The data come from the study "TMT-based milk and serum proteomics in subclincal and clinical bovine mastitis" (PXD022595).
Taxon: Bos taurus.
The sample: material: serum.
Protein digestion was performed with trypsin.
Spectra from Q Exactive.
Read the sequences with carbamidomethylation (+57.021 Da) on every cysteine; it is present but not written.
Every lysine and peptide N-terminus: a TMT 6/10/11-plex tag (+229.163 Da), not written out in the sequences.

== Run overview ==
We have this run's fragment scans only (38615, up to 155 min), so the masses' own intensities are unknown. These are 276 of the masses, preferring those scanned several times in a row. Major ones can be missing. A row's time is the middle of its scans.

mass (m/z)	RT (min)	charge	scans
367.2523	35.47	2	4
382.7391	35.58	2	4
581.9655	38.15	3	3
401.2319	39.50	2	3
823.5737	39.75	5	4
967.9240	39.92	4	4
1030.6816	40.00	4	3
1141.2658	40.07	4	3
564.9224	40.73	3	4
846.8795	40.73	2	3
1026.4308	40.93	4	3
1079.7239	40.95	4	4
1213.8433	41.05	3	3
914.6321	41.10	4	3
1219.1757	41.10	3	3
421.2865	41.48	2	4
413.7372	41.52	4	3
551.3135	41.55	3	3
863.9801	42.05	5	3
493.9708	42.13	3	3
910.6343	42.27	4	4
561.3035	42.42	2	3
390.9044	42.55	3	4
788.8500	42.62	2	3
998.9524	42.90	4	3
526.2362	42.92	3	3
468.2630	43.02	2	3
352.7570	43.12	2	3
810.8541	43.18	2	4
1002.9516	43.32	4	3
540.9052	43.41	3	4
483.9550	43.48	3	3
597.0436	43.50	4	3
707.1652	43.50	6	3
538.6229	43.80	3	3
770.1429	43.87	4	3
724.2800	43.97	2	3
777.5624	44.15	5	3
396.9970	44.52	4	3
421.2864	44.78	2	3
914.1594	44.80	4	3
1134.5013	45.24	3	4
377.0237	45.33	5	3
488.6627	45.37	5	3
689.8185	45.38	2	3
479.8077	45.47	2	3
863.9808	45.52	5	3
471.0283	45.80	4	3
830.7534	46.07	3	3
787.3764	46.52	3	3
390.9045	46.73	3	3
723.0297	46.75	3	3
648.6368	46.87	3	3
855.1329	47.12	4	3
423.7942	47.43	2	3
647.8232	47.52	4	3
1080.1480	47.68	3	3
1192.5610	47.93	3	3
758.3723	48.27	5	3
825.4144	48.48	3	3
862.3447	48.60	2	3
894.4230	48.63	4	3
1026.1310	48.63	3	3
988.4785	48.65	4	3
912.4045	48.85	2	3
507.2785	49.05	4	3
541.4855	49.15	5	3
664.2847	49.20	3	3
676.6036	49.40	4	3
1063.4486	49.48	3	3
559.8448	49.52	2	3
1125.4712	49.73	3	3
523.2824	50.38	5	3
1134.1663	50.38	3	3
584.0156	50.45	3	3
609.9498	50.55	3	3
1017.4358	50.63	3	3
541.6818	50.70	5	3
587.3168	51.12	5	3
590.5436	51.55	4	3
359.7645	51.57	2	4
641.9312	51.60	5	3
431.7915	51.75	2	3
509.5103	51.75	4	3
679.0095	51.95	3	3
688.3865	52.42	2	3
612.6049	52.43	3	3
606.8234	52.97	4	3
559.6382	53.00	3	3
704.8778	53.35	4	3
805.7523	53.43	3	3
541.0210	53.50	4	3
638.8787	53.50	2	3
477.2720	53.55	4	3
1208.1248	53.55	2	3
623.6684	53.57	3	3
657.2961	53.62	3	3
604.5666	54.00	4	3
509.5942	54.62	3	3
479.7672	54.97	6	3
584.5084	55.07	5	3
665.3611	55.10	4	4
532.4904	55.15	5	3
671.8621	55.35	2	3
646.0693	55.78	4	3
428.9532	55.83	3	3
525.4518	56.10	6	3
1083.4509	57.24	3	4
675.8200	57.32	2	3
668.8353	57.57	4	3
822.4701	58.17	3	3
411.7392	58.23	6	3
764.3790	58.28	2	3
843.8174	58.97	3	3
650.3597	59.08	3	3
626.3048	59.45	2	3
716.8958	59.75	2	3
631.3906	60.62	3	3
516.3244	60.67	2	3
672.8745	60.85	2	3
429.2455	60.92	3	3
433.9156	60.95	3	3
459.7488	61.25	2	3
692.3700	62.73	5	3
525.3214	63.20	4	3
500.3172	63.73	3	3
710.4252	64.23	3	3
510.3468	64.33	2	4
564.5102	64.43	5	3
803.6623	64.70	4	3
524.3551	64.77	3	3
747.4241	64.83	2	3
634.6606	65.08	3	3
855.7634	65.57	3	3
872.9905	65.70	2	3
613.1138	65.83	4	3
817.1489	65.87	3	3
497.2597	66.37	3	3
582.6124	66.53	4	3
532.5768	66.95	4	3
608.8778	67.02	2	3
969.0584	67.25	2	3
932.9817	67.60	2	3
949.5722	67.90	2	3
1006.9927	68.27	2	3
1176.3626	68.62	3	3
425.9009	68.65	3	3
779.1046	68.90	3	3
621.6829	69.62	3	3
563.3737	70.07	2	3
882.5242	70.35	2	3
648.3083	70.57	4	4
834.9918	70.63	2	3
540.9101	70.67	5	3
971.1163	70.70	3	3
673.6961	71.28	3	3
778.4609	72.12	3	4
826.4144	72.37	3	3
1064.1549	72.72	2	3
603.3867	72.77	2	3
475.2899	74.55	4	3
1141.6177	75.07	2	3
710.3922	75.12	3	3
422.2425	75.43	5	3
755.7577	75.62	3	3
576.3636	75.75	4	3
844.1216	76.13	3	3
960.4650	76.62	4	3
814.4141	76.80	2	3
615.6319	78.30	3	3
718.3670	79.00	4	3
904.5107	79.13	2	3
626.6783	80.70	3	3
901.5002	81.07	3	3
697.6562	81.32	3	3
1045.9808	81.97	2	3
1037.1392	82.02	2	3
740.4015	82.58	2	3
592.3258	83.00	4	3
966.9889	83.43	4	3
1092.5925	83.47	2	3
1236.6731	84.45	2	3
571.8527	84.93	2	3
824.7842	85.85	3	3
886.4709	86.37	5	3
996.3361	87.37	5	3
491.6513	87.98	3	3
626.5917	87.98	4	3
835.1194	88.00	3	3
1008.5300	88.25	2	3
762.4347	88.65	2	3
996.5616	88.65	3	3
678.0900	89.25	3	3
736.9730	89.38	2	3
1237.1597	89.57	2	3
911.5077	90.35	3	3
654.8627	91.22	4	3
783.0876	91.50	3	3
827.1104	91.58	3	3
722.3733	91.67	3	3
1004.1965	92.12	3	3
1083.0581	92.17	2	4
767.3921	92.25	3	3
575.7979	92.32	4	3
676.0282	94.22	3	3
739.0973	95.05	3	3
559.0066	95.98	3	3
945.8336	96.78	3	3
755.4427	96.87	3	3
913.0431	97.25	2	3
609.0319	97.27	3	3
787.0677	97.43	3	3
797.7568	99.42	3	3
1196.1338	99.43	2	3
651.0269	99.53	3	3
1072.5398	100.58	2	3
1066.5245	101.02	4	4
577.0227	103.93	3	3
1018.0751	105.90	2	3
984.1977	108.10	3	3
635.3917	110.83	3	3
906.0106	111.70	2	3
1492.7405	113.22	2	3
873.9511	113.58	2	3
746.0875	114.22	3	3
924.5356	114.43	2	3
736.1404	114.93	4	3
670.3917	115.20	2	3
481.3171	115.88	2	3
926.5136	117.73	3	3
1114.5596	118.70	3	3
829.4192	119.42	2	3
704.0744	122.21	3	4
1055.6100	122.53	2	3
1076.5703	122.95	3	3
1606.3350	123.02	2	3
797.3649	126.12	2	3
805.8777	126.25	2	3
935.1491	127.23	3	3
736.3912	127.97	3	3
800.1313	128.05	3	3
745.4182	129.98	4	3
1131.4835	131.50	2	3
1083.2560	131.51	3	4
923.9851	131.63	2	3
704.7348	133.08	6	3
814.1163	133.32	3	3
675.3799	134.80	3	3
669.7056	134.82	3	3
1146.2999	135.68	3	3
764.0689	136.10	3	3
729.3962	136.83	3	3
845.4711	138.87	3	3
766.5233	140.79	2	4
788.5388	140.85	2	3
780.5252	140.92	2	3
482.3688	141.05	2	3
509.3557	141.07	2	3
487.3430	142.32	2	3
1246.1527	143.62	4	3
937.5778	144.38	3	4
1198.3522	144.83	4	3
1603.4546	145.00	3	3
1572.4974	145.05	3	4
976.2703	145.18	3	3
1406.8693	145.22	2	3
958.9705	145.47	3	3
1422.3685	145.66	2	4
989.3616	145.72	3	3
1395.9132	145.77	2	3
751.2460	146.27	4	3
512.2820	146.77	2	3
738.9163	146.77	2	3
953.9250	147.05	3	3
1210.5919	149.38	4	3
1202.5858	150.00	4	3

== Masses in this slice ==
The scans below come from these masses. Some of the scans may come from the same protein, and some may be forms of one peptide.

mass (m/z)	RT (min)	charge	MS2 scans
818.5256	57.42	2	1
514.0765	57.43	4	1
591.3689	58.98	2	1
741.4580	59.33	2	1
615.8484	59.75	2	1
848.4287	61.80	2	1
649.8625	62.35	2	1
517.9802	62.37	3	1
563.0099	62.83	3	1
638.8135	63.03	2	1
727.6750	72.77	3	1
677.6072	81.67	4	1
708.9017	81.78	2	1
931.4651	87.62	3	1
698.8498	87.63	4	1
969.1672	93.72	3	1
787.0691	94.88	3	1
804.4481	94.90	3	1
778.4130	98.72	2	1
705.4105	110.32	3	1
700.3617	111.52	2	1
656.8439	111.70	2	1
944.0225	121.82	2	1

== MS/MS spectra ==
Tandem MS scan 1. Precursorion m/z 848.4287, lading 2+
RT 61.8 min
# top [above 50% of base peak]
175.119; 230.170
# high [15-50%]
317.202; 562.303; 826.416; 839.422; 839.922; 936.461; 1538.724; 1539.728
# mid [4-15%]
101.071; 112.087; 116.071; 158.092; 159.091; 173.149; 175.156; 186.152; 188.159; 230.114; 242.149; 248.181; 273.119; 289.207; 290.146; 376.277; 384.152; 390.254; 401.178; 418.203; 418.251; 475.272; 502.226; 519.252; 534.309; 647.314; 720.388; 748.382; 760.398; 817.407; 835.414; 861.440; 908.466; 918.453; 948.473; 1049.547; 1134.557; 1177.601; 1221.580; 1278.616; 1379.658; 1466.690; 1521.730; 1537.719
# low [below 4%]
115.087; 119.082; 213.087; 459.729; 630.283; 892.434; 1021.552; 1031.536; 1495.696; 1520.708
What it could be:
  STGSWSTLQTQDR (99%)
From: Complement factor B (CFB, P81187)
Interpreted peaks: {"y(1)": 175.119, "y(2)": 290.146, "y(3)": 418.203, "y(4)": 519.252, "y(5)": 647.314, "y(6)": 760.398, "y(7)": 861.440, "y(8)": 948.473, "y(9)": 1134.557, "y(10)": 1221.580, "y(11)": 1278.616, "y(12)": 1379.658, "b(1)": 317.202, "b(2)": 418.251, "b(3)": 475.272, "b(4)": 562.303, "b(5)": 748.382, "b(6)": 835.414, "b(7)": 936.461, "b(8)": 1049.547, "b(9)": 1177.601, "b(12)": 1521.730, "y(1)-17": 158.092, "y(2)-17": 273.119, "y(3)-17": 401.178, "y(4)-17": 502.226, "y(5)-17": 630.283, "b(6)-18": 817.407, "b(7)-18": 918.453, "b(8)-18": 1031.536, "a(1)": 289.207, "a(2)": 390.254, "a(4)": 534.309, "a(5)": 720.388, "a(7)": 908.466, "a(8)": 1021.552, "precursor-18^2": 839.422, "precursor-17^2": 839.922, "QT internal": 230.114, "LQ internal": 242.149, "imm. Q": 101.071, "imm. R-17": 112.087, "imm. W": 159.091, "whole tag": 230.170}

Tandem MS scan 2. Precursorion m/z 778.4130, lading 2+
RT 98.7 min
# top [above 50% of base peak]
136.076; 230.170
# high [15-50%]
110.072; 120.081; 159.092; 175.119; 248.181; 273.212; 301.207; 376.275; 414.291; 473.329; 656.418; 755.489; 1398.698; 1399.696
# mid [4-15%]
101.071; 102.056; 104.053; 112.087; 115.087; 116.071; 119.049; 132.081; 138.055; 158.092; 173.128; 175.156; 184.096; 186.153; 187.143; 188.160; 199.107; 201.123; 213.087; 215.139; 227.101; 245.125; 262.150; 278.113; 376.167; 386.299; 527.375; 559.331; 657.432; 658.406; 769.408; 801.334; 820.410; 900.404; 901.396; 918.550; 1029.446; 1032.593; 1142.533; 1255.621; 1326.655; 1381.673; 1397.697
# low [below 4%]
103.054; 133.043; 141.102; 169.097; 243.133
What it could be:
  ALLEVYNMMSR (99%)
From: Complement factor B (CFB, P81187)
Interpreted peaks: {"y(1)": 175.119, "y(2)": 262.150, "y(6)": 801.334, "y(7)": 900.404, "y(8)": 1029.446, "y(9)": 1142.533, "y(10)": 1255.621, "b(1)": 301.207, "b(2)": 414.291, "b(3)": 527.375, "b(4)": 656.418, "b(5)": 755.489, "b(6)": 918.550, "b(7)": 1032.593, "y(1)-17": 158.092, "y(2)-17": 245.125, "y(3)-17": 376.167, "a(1)": 273.212, "a(2)": 386.299, "precursor-18^2": 769.408, "LE-28 internal": 215.139, "LE internal": 243.133, "YN internal": 278.113, "imm. E": 102.056, "imm. M": 104.053, "imm. R-17": 112.087, "imm. Y": 136.076, "whole tag": 230.170}

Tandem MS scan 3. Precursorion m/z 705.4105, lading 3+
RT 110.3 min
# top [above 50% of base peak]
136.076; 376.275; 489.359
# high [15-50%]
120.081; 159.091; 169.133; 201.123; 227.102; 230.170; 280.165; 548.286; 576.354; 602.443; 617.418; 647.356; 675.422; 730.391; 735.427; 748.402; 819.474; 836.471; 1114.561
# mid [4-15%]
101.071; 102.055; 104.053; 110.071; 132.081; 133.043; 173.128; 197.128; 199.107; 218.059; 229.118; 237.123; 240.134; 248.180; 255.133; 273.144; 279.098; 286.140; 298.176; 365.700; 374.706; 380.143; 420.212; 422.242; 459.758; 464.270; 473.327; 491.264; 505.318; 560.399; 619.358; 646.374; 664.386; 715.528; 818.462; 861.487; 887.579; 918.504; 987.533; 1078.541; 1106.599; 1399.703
What it could be:
  FSISATYDLGDILLK (99%)
From: Thyroxine-binding globulin (SERPINA7, Q9TT36)
Interpreted peaks: {"y(1)": 376.275, "y(2)": 489.359, "y(3)": 602.443, "y(4)": 715.528, "y(6)": 887.579, "b(2)": 464.270, "b(4)": 664.386, "b(5)": 735.427, "b(6)": 836.471, "b(8)": 1114.561, "b(11)": 1399.703, "b(4)-18": 646.374, "b(6)-18": 818.462, "SI-28 internal": 173.128, "SI internal": 201.123, "DL internal": 229.118, "YD internal": 279.098, "DLG internal": 286.140, "TYD internal": 380.143, "imm. F": 120.081, "imm. Y": 136.076, "whole tag": 230.170}

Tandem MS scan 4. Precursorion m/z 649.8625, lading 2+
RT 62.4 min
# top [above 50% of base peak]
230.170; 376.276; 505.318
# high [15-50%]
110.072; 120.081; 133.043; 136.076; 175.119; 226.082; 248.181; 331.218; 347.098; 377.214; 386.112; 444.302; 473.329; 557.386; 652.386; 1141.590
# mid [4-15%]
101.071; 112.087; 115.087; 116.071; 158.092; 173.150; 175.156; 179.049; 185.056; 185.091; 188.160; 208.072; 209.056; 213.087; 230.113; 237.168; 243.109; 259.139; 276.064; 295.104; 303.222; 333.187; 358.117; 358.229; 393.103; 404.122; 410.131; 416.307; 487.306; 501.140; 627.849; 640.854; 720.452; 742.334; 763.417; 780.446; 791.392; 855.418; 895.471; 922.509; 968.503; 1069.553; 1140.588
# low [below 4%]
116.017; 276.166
What it could be:
  TLIYSDTTR (75%)
Interpreted peaks: {"y(1)": 175.119, "y(2)": 276.166, "y(3)": 377.214, "y(6)": 742.334, "y(7)": 855.418, "y(8)": 968.503, "b(1)": 331.218, "b(2)": 444.302, "b(3)": 557.386, "b(4)": 720.452, "b(6)": 922.509, "y(1)-17": 158.092, "y(2)-17": 259.139, "a(1)": 303.222, "a(2)": 416.307, "precursor-18^2": 640.854, "imm. R-17": 112.087, "imm. Y": 136.076, "whole tag": 230.170}

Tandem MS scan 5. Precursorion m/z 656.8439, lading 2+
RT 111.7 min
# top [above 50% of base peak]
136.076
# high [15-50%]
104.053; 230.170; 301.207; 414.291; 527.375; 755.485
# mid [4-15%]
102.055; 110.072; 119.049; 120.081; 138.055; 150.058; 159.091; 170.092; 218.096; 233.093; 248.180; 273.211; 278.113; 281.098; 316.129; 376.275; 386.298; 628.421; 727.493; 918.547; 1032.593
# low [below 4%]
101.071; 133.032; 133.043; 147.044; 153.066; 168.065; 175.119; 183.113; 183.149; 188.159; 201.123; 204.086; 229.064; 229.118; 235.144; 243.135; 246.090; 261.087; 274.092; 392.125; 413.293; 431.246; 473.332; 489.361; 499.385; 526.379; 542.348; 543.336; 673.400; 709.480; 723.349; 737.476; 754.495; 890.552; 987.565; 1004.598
Compared with scan 2, this peptide measures about 243.14 Da lighter. Shared peaks include that scan's b(1), b(2), b(3), b(5), b(6) and b(7).
What it could be:
  ALLEVYNMM (99%)
From: Complement factor B (CFB, P81187)
Interpreted peaks: {"y(1)": 150.058, "y(2)": 281.098, "b(1)": 301.207, "b(2)": 414.291, "b(3)": 527.375, "b(5)": 755.485, "b(6)": 918.547, "b(7)": 1032.593, "b(5)-18": 737.476, "a(1)": 273.211, "a(2)": 386.298, "a(3)": 499.385, "a(5)": 727.493, "a(6)": 890.552, "a(7)": 1004.598, "EV-28 internal": 201.123, "NM-28 internal": 218.096, "EV internal": 229.118, "LE internal": 243.135, "NM internal": 246.090, "YN internal": 278.113, "imm. E": 102.055, "imm. M": 104.053, "imm. Y": 136.076, "whole tag": 230.170}

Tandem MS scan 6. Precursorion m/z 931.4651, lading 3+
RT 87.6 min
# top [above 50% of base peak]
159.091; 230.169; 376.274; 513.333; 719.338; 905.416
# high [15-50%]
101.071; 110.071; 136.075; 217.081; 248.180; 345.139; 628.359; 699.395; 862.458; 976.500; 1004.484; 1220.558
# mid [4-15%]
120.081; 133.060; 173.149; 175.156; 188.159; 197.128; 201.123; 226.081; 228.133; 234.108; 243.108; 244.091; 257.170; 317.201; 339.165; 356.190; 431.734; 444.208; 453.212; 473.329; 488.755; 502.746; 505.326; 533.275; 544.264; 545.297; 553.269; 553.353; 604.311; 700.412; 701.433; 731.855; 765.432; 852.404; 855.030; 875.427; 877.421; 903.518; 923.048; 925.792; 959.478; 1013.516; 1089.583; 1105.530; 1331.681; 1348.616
What it could be:
  SSEADWVTDQLNQINYADHK (99%)
From: Complement factor B (CFB, P81187)
Interpreted peaks: {"y(1)": 376.274, "y(2)": 513.333, "y(2)^2": 257.170, "y(3)": 628.359, "y(4)": 699.395, "y(5)": 862.458, "y(5)^2": 431.734, "y(6)": 976.500, "y(6)^2": 488.755, "y(7)": 1089.583, "y(7)^2": 545.297, "y(9)": 1331.681, "b(1)": 317.201, "b(3)": 533.275, "b(4)": 604.311, "b(5)": 719.338, "b(6)": 905.416, "b(7)": 1004.484, "b(8)": 1105.530, "b(9)": 1220.558, "b(10)": 1348.616, "y(6)-17": 959.478, "a(6)": 877.421, "precursor-17^3": 925.792, "VT internal": 201.123, "SE internal": 217.081, "LN internal": 228.133, "NQ internal": 243.108, "DQ internal": 244.091, "TDQ internal": 345.139, "QLN internal": 356.190, "VTDQ internal": 444.208, "imm. Q": 101.071, "imm. H": 110.071, "imm. Y": 136.075, "imm. W": 159.091, "whole tag": 230.169}

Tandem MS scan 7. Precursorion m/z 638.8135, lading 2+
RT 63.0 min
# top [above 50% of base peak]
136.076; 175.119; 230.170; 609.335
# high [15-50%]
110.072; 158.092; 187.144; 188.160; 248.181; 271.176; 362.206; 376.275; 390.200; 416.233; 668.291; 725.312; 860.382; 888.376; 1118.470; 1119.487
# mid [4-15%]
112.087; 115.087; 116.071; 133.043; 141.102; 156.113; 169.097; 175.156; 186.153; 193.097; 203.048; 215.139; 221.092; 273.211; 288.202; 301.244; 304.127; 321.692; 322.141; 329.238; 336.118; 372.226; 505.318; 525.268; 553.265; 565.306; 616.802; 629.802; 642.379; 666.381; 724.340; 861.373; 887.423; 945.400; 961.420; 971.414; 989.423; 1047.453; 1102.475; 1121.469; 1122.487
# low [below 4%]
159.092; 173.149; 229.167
What it could be:
  CYDGYTLR (99%)
From: Complement factor B (CFB, P81187)
Interpreted peaks: {"y(1)": 175.119, "y(2)": 288.202, "y(5)": 609.335, "y(7)": 887.423, "b(1)": 390.200, "b(2)": 553.265, "b(3)": 668.291, "b(4)": 725.312, "b(5)": 888.376, "b(6)": 989.423, "y(1)-17": 158.092, "y(2)-17": 271.176, "y(3)-17": 372.226, "b(6)-18": 971.414, "a(1)": 362.206, "a(2)": 525.268, "a(5)": 860.382, "precursor-18^2": 629.802, "TL-28 internal": 187.144, "GY-28 internal": 193.097, "TL internal": 215.139, "GY internal": 221.092, "GYT-18 internal": 304.127, "GYT internal": 322.141, "YDG internal": 336.118, "imm. R-17": 112.087, "imm. C(cam)": 133.043, "imm. Y": 136.076, "whole tag": 230.170}

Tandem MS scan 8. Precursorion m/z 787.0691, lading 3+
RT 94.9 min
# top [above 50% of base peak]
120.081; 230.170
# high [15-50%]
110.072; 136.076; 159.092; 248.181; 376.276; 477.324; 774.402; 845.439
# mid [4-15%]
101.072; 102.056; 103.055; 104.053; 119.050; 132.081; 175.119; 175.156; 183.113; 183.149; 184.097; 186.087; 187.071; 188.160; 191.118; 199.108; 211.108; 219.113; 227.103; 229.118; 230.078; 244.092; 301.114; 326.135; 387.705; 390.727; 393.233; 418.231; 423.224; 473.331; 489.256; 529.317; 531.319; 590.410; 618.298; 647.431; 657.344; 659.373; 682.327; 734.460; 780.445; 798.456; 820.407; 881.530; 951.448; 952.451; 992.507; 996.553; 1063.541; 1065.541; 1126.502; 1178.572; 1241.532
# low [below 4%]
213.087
What it could be:
  MGIQDAFADNADFSGLTK (99%)
From: Thyroxine-binding globulin (SERPINA7, Q9TT36)
Interpreted peaks: {"y(1)": 376.276, "y(2)": 477.324, "y(3)": 590.410, "y(4)": 647.431, "y(5)": 734.460, "y(6)": 881.530, "y(7)": 996.553, "b(2)": 418.231, "b(3)": 531.319, "b(4)": 659.373, "b(5)": 774.402, "b(6)": 845.439, "b(7)": 992.507, "b(8)": 1063.541, "b(9)": 1178.572, "ADN internal": 301.114, "imm. Q": 101.072, "imm. M": 104.053, "imm. F": 120.081, "whole tag": 230.170}

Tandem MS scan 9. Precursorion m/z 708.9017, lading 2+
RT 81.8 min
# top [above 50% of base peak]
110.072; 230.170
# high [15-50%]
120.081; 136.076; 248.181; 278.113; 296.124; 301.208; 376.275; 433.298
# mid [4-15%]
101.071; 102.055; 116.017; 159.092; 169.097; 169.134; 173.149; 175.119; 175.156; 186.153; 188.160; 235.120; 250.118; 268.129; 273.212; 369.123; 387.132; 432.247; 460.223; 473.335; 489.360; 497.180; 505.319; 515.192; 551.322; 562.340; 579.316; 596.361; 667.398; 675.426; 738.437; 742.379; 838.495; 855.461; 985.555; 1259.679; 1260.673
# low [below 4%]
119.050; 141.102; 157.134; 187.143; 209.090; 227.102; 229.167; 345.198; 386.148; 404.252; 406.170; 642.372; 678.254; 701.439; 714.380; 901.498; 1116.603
What it could be:
  AMFYIGEK (99%)
From: Thyroxine-binding globulin (SERPINA7, Q9TT36)
Interpreted peaks: {"y(1)": 376.275, "y(2)": 505.319, "y(3)": 562.340, "y(4)": 675.426, "y(5)": 838.495, "y(6)": 985.555, "y(7)": 1116.603, "b(1)": 301.208, "b(2)": 432.247, "b(3)": 579.316, "b(4)": 742.379, "b(5)": 855.461, "a(1)": 273.212, "a(2)": 404.252, "a(3)": 551.322, "a(4)": 714.380, "imm. E": 102.055, "imm. F": 120.081, "imm. Y": 136.076, "whole tag": 230.170}

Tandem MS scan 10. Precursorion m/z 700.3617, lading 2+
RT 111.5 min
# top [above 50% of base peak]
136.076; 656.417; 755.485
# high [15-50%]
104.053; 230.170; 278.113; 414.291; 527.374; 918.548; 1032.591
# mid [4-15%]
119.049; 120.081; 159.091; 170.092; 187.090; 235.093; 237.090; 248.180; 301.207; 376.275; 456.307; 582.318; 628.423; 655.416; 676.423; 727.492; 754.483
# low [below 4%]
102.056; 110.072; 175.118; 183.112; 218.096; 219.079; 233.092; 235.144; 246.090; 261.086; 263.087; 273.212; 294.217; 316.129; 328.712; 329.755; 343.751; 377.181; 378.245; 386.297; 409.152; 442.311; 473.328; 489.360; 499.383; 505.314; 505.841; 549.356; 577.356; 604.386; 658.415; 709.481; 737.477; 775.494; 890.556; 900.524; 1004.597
Against scan 5, this peptide measures about 87.04 Da heavier. The peaks in common include scan 5's b(1), b(2), b(3), b(5), b(6) and b(7). Shifted by that mass: scan 5's y(1) to 237.090 (y(2) here).
What it could be:
  ALLEVYNMMS (99%)
From: Complement factor B (CFB, P81187)
Interpreted peaks: {"y(2)": 237.090, "b(1)": 301.207, "b(2)": 414.291, "b(3)": 527.374, "b(4)": 656.417, "b(5)": 755.485, "b(6)": 918.548, "b(7)": 1032.591, "y(2)-18": 219.079, "b(5)-18": 737.477, "a(1)": 273.212, "a(2)": 386.297, "a(3)": 499.383, "a(4)": 628.423, "a(5)": 727.492, "a(6)": 890.556, "a(7)": 1004.597, "NM-28 internal": 218.096, "MM-28 internal": 235.093, "NM internal": 246.090, "MM internal": 263.087, "YN internal": 278.113, "VYN internal": 377.181, "YNM internal": 409.152, "imm. E": 102.056, "imm. M": 104.053, "imm. Y": 136.076, "whole tag": 230.170}

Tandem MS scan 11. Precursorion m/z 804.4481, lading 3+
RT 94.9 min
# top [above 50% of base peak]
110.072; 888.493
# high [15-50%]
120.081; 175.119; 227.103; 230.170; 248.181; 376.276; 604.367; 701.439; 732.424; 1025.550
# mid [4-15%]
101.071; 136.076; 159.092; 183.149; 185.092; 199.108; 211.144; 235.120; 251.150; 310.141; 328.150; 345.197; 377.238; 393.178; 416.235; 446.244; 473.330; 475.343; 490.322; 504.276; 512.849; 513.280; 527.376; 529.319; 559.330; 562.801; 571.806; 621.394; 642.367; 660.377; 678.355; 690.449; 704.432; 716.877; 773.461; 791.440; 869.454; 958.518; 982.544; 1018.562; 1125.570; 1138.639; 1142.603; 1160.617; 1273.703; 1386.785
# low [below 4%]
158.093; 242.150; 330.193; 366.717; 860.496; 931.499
What it could be:
  FLNQPETTLLHPIIQFDR (99%)
From: Thyroxine-binding globulin (SERPINA7, Q9TT36)
Interpreted peaks: {"y(1)": 175.119, "y(5)": 678.355, "y(6)": 791.440, "y(7)": 888.493, "y(8)": 1025.550, "y(8)^2": 513.280, "y(9)": 1138.639, "b(1)": 377.238, "b(2)": 490.322, "b(3)": 604.367, "b(4)": 732.424, "b(6)": 958.518, "b(8)": 1160.617, "b(9)": 1273.703, "b(10)": 1386.785, "y(1)-17": 158.093, "y(8)-18^2": 504.276, "b(8)-18": 1142.603, "a(4)": 704.432, "PI-28 internal": 183.149, "PE-28 internal": 199.108, "PI internal": 211.144, "PE internal": 227.103, "HP internal": 235.120, "IQ internal": 242.150, "LH internal": 251.150, "PET-18 internal": 310.141, "PET internal": 328.150, "imm. Q": 101.071, "imm. H": 110.072, "imm. F": 120.081, "whole tag": 230.170}

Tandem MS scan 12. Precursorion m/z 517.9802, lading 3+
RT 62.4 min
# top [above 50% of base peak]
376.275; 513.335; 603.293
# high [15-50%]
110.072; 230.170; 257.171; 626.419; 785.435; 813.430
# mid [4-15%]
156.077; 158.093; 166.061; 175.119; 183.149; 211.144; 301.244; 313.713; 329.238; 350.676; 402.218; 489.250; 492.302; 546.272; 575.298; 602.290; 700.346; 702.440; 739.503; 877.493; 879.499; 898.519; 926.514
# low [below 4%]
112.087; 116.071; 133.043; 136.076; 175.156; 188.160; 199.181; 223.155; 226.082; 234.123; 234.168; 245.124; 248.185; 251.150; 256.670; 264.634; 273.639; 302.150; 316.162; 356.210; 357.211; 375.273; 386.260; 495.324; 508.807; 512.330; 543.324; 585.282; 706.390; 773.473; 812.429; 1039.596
What it could be:
  GDSGGPLIIHK (99%)
From: Complement factor B (CFB, P81187)
Interpreted peaks: {"y(1)": 376.275, "y(2)": 513.335, "y(2)^2": 257.171, "y(3)": 626.419, "y(3)^2": 313.713, "y(4)": 739.503, "b(2)": 402.218, "b(3)": 489.250, "b(4)": 546.272, "b(5)": 603.293, "b(6)": 700.346, "b(7)": 813.430, "b(8)": 926.514, "b(9)": 1039.596, "y(7)-17^2": 495.324, "b(5)-18": 585.282, "a(5)": 575.298, "a(7)": 785.435, "a(8)": 898.519, "PL-28 internal": 183.149, "PL internal": 211.144, "IH-28 internal": 223.155, "IH internal": 251.150, "imm. H": 110.072, "whole tag": 230.170}

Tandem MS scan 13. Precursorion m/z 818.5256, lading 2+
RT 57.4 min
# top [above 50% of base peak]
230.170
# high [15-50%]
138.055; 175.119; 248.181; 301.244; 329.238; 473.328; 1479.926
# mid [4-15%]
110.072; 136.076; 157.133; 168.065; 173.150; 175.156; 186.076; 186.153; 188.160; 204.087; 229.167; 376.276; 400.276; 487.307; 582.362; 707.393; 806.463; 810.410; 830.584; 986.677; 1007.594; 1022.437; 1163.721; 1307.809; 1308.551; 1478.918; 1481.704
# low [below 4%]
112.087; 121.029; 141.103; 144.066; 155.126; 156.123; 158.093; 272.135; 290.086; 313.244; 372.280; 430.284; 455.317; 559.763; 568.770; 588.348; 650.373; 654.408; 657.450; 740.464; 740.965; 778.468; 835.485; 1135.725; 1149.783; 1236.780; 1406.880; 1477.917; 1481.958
What it could be:
  VASYGVKPK (99%)
From: Complement factor B (CFB, P81187)
Interpreted peaks: {"y(1)": 376.276, "y(2)": 473.328, "y(3)": 830.584, "y(5)": 986.677, "y(7)": 1236.780, "y(8)": 1307.809, "y(8)^2": 654.408, "b(1)": 329.238, "b(2)": 400.276, "b(3)": 487.307, "b(4)": 650.373, "b(5)": 707.393, "b(6)": 806.463, "b(7)": 1163.721, "b(7)^2": 582.362, "y(2)-18": 455.317, "a(1)": 301.244, "a(2)": 372.280, "a(6)": 778.468, "a(7)": 1135.725, "imm. Y": 136.076, "whole tag": 230.170}

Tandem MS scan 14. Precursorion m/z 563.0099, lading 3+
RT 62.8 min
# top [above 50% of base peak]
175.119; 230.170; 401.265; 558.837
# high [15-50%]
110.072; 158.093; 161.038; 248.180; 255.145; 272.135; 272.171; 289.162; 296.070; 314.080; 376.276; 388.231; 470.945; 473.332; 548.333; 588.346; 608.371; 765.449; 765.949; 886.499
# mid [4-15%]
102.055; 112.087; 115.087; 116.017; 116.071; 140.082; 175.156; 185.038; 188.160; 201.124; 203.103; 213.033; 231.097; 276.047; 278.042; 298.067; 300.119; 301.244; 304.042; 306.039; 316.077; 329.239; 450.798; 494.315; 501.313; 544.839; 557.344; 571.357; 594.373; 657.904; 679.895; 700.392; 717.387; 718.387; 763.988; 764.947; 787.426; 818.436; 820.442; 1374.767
What it could be:
  VKDVSEVVTPR (99%)
From: Complement factor B (CFB, P81187)
Interpreted peaks: {"y(1)": 175.119, "y(2)": 272.171, "y(5)": 571.357, "y(6)": 700.392, "y(7)": 787.426, "y(8)": 886.499, "y(10)^2": 679.895, "b(1)": 329.239, "b(3)^2": 401.265, "b(4)^2": 450.798, "b(5)^2": 494.315, "b(6)^2": 558.837, "b(7)^2": 608.371, "b(8)^2": 657.904, "y(1)-17": 158.093, "y(2)-17": 255.145, "a(1)": 301.244, "imm. E": 102.055, "imm. R-17": 112.087, "whole tag": 230.170}

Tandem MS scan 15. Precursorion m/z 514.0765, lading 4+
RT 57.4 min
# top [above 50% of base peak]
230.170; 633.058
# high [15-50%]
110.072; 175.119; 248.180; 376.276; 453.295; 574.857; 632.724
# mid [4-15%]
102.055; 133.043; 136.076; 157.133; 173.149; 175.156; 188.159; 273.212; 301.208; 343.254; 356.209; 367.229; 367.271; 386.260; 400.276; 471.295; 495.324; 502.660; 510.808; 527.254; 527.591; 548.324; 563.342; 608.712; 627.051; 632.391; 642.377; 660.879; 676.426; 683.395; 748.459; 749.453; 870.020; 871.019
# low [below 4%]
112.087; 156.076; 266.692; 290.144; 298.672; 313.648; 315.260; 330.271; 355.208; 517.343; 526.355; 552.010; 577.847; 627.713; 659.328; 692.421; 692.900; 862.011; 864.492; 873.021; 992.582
What it could be:
  AVYIKN[Deamidated]GDKK (99%)
From: Complement factor B (CFB, P81187)
Interpreted peaks: {"y(1)": 376.276, "y(2)^2": 367.271, "y(4)^2": 453.295, "y(5)^2": 510.808, "y(8)^3": 552.010, "b(1)": 301.208, "b(2)": 400.276, "b(3)": 563.342, "b(4)": 676.426, "b(5)^2": 517.343, "b(6)^2": 574.857, "b(8)^2": 660.879, "a(1)": 273.212, "imm. Y": 136.076, "whole tag": 230.170}

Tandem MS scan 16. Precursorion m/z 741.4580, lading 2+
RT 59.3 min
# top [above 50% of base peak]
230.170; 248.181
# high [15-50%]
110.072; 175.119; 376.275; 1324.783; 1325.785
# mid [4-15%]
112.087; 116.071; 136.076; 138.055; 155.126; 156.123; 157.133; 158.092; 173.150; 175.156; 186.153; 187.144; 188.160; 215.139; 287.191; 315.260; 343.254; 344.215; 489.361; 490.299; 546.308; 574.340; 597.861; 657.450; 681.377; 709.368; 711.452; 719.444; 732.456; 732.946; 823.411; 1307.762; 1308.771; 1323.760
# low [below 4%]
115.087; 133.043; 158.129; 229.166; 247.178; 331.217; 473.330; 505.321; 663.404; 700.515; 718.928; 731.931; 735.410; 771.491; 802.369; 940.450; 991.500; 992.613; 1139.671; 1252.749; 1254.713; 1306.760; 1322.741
What it could be:
  LKYETTIR (50%)
From: Complement factor B (CFB, P81187), if the peptide is right
Interpreted peaks: {"y(1)": 175.119, "y(4)": 490.299, "y(7)": 1139.671, "b(1)": 343.254, "b(2)": 700.515, "b(4)": 992.613, "b(6)^2": 597.861, "y(1)-17": 158.092, "a(1)": 315.260, "precursor-18^2": 732.456, "precursor-17^2": 732.946, "imm. R-17": 112.087, "imm. Y": 136.076, "whole tag": 230.170}

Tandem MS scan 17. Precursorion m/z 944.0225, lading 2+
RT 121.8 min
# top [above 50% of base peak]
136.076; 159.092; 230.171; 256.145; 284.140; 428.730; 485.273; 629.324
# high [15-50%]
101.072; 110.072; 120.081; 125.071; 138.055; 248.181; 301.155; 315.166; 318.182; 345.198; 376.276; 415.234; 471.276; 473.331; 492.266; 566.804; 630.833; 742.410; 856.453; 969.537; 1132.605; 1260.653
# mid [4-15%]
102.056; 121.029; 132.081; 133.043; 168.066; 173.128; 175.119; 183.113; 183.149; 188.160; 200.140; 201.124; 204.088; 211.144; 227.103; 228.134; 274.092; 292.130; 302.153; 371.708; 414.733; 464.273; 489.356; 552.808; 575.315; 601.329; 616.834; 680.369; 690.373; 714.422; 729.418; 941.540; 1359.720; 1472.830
What it could be:
  DFHINLYQVLPWL (99%)
From: Complement factor B (CFB, P81187)
Interpreted peaks: {"y(2)": 318.182, "y(3)": 415.234, "b(1)": 345.198, "b(2)": 492.266, "b(3)": 629.324, "b(4)": 742.410, "b(5)": 856.453, "b(6)": 969.537, "b(6)^2": 485.273, "b(7)": 1132.605, "b(7)^2": 566.804, "b(8)": 1260.653, "b(8)^2": 630.833, "b(9)": 1359.720, "b(9)^2": 680.369, "a(2)": 464.273, "a(3)": 601.329, "a(6)": 941.540, "LP-28 internal": 183.149, "IN-28 internal": 200.140, "LP internal": 211.144, "IN internal": 228.134, "PW-28 internal": 256.145, "PW internal": 284.140, "YQ internal": 292.130, "imm. Q": 101.072, "imm. H": 110.072, "imm. F": 120.081, "imm. Y": 136.076, "imm. W": 159.092, "whole tag": 230.171}

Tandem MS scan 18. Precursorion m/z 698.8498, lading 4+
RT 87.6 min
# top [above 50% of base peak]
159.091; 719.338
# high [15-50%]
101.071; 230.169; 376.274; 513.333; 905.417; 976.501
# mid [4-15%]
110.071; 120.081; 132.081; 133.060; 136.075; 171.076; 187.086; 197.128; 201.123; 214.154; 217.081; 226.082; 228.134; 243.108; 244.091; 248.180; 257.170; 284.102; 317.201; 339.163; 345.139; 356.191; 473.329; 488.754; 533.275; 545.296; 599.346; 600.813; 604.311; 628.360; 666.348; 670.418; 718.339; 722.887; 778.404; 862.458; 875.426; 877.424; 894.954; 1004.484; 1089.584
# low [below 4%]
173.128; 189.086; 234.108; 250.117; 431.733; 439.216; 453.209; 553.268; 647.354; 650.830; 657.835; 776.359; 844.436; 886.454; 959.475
Same neutral mass as scan 6, in a different charge state and at about the same time. Shared peaks include that scan's y(2)^2, y(3), y(5), y(5)^2, y(6), y(6)^2, y(7) and y(7)^2.
What it could be:
  SSEADWVTDQLNQINYADHK (99%)
From: Complement factor B (CFB, P81187)
Interpreted peaks: {"y(1)": 376.274, "y(2)": 513.333, "y(2)^2": 257.170, "y(3)": 628.360, "y(5)": 862.458, "y(5)^2": 431.733, "y(6)": 976.501, "y(6)^2": 488.754, "y(7)": 1089.584, "y(7)^2": 545.296, "y(9)^2": 666.348, "y(10)^2": 722.887, "y(12)^2": 844.436, "y(13)^2": 894.954, "b(1)": 317.201, "b(3)": 533.275, "b(4)": 604.311, "b(5)": 719.338, "b(6)": 905.417, "b(7)": 1004.484, "y(6)-17": 959.475, "y(8)-17^2": 600.813, "y(9)-17^2": 657.835, "y(11)-17^2": 778.404, "a(6)": 877.424, "VT-28 internal": 173.128, "SE-28 internal": 189.086, "VT internal": 201.123, "SE internal": 217.081, "LN internal": 228.134, "NQ internal": 243.108, "DQ internal": 244.091, "TDQ internal": 345.139, "QLN internal": 356.191, "imm. Q": 101.071, "imm. H": 110.071, "imm. Y": 136.075, "imm. W": 159.091, "whole tag": 230.169}

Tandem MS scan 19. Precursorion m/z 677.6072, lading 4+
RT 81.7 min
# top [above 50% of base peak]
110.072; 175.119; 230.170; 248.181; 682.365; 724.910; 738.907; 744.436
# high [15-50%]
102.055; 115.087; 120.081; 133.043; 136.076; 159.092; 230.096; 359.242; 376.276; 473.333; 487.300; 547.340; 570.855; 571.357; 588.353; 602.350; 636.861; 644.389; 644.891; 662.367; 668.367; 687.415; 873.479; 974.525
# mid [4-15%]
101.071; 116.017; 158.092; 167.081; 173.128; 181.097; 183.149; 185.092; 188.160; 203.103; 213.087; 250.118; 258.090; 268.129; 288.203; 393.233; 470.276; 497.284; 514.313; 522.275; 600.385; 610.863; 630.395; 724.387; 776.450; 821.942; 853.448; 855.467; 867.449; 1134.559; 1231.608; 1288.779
What it could be:
  YETTIRPICLPCTEGSIQALR (99%)
From: Complement factor B (CFB, P81187)
Interpreted peaks: {"y(1)": 175.119, "y(2)": 288.203, "y(3)": 359.242, "y(4)": 487.300, "y(5)": 600.385, "y(6)": 687.415, "y(7)": 744.436, "y(8)": 873.479, "y(9)": 974.525, "y(10)": 1134.559, "y(11)": 1231.608, "b(1)": 393.233, "b(2)": 522.275, "b(6)^2": 497.284, "b(8)^2": 602.350, "b(9)^2": 682.365, "b(10)^2": 738.907, "b(12)^2": 867.449, "y(1)-17": 158.092, "y(4)-17": 470.276, "y(8)-18": 855.467, "imm. Q": 101.071, "imm. E": 102.055, "imm. C(cam)": 133.043, "imm. Y": 136.076, "whole tag": 230.170}

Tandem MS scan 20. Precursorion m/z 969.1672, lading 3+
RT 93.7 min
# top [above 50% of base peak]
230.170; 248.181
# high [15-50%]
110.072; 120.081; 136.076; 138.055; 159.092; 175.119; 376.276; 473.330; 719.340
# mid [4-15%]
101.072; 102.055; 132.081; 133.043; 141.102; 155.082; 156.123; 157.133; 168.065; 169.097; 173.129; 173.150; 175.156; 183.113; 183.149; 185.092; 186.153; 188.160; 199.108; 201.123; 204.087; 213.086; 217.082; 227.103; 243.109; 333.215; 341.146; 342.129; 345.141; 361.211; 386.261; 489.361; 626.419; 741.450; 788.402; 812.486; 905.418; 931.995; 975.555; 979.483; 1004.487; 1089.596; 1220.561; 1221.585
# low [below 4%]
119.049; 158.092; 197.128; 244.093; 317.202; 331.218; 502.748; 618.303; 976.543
Against scan 6, this peptide measures about 113.11 Da heavier. Shared peaks include scan 6's b(1), b(5), b(6), b(7) and b(9). Shifted by that mass: that scan's y(3) to 741.450 (y(4) here), y(4) to 812.486 (y(5) here), y(5) to 975.555 (y(6) here), y(6) to 1089.596 (y(7) here).
What it could be:
  SSEADWVTDQLNQINYADHKL (99%)
From: Complement factor B (CFB, P81187)
Interpreted peaks: {"y(2)": 489.361, "y(3)": 626.419, "y(4)": 741.450, "y(5)": 812.486, "y(6)": 975.555, "y(7)": 1089.596, "b(1)": 317.202, "b(5)": 719.340, "b(6)": 905.418, "b(7)": 1004.487, "b(9)": 1220.561, "TDQ internal": 345.141, "imm. Q": 101.072, "imm. E": 102.055, "imm. H": 110.072, "imm. Y": 136.076, "imm. W": 159.092, "whole tag": 230.170}

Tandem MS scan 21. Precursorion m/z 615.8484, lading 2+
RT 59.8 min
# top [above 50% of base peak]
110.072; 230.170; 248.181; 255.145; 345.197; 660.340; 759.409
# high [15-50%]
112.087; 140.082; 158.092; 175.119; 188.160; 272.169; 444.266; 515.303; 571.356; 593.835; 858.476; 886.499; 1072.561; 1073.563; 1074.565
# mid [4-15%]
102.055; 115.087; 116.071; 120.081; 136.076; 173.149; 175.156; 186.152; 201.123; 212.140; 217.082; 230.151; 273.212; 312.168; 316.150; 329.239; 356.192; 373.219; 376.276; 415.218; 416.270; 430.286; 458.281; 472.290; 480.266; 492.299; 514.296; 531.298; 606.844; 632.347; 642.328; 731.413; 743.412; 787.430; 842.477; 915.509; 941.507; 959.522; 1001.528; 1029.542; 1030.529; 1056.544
Against scan 14, this peptide measures about 456.33 Da lighter. The peaks in common include scan 14's y(1), y(2), y(5), y(7) and y(8).
What it could be:
  DVSEVVTPR (99%)
From: Complement factor B (CFB, P81187)
Interpreted peaks: {"y(1)": 175.119, "y(2)": 272.169, "y(3)": 373.219, "y(4)": 472.290, "y(5)": 571.356, "y(7)": 787.430, "y(8)": 886.499, "b(1)": 345.197, "b(2)": 444.266, "b(3)": 531.298, "b(4)": 660.340, "b(5)": 759.409, "b(6)": 858.476, "b(7)": 959.522, "y(1)-17": 158.092, "y(2)-17": 255.145, "y(3)-17": 356.192, "b(4)-18": 642.328, "b(7)-18": 941.507, "a(2)": 416.270, "a(4)": 632.347, "a(5)": 731.413, "precursor-18^2": 606.844, "VT internal": 201.123, "SE internal": 217.082, "VSE internal": 316.150, "VSEV internal": 415.218, "imm. E": 102.055, "imm. R-17": 112.087, "whole tag": 230.170}

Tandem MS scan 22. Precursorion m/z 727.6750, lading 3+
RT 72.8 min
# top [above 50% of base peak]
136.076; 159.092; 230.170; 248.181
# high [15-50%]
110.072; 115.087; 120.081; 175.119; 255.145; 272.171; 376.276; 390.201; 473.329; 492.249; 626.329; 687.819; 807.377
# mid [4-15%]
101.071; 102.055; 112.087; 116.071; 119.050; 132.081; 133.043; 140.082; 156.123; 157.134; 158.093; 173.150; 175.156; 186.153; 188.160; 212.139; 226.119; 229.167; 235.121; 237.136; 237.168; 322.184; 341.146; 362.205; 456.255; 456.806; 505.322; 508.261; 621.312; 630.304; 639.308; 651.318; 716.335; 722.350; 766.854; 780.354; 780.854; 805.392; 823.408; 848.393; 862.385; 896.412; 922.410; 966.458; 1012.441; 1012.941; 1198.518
What it could be:
  CPRPQDFEN[Deamidated]GEYWPR (99%)
From: Complement factor B (CFB, P81187)
Interpreted peaks: {"y(1)": 175.119, "y(2)": 272.171, "y(4)": 621.312, "y(6)": 807.377, "y(7)": 922.410, "y(9)": 1198.518, "y(14)^2": 896.412, "b(1)": 390.201, "b(3)^2": 322.184, "b(6)^2": 492.249, "b(8)^2": 630.304, "b(9)^2": 687.819, "b(10)^2": 716.335, "b(11)^2": 780.854, "b(12)^2": 862.385, "y(1)-17": 158.093, "y(2)-17": 255.145, "b(3)-17": 626.329, "b(6)-17": 966.458, "a(1)": 362.205, "PQ internal": 226.119, "PQD internal": 341.146, "imm. Q": 101.071, "imm. E": 102.055, "imm. R-17": 112.087, "imm. F": 120.081, "imm. C(cam)": 133.043, "imm. Y": 136.076, "imm. W": 159.092, "whole tag": 230.170}

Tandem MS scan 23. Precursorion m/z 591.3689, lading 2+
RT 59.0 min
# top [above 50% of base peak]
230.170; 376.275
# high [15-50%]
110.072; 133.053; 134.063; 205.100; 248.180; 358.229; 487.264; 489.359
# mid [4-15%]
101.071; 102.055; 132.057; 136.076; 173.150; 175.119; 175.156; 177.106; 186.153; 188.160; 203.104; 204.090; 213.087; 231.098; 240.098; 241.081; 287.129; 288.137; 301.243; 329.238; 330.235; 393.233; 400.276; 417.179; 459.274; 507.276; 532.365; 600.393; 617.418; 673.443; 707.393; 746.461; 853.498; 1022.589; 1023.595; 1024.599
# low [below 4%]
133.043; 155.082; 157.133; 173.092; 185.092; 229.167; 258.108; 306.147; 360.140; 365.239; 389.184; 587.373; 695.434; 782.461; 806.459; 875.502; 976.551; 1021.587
Compared with scan 13, the neutral mass is about 454.31 Da lighter. Recurring here: that scan's b(1), b(2), b(5), b(6) and y(1). Moved by the same mass: that scan's y(5) to 532.365 (y(3) here), y(7) to 782.461 (y(5) here), y(8) to 853.498 (y(6) here).
What it could be:
  VASYGVK (99%)
From: Complement factor B (CFB, P81187)
Interpreted peaks: {"y(1)": 376.275, "y(3)": 532.365, "y(4)": 695.434, "y(5)": 782.461, "y(6)": 853.498, "b(1)": 329.238, "b(2)": 400.276, "b(5)": 707.393, "b(6)": 806.459, "a(1)": 301.243, "imm. Y": 136.076, "whole tag": 230.170}

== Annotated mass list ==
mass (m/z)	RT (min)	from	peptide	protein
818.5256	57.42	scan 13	VASYGVKPK	CFB
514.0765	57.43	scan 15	AVYIKN[Deamidated]GDKK	CFB
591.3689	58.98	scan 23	VASYGVK	CFB
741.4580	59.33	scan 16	LKYETTIR (only a guess)	CFB, if the peptide is right
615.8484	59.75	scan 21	DVSEVVTPR	CFB
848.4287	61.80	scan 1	STGSWSTLQTQDR	CFB
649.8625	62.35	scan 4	TLIYSDTTR (uncertain)	-
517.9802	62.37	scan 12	GDSGGPLIIHK	CFB
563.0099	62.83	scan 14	VKDVSEVVTPR	CFB
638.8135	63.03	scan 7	CYDGYTLR	CFB
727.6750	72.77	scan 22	CPRPQDFEN[Deamidated]GEYWPR	CFB
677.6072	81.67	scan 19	YETTIRPICLPCTEGSIQALR	CFB
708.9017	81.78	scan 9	AMFYIGEK	SERPINA7
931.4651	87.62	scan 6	SSEADWVTDQLNQINYADHK	CFB
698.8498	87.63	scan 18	SSEADWVTDQLNQINYADHK	CFB
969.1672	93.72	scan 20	SSEADWVTDQLNQINYADHKL	CFB
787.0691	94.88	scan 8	MGIQDAFADNADFSGLTK	SERPINA7
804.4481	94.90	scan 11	FLNQPETTLLHPIIQFDR	SERPINA7
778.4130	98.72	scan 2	ALLEVYNMMSR	CFB
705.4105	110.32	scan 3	FSISATYDLGDILLK	SERPINA7
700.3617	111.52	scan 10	ALLEVYNMMS	CFB
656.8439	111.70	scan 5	ALLEVYNMM	CFB
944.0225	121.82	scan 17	DFHINLYQVLPWL	CFB

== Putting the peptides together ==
- Scans 1, 2, 5, 6, 7, 10, 12, 13, 14, 15, 17, 18, 19, 20, 21, 22 and 23: 16 peptides of Complement factor B (CFB, P81187). These scans cover residues 78-90, 103-117, 131-138, 300-308, 329-349, 358-368, 588-608, 644-653, 669-679, 697-707 and 737-749 of its 761 residues. Scan 16 may belong here too.
- Scans 3, 8, 9 and 11: 4 peptides of Thyroxine-binding globulin (SERPINA7, Q9TT36). These scans cover residues 306-338, 351-358 and 368-385 of its 411 residues.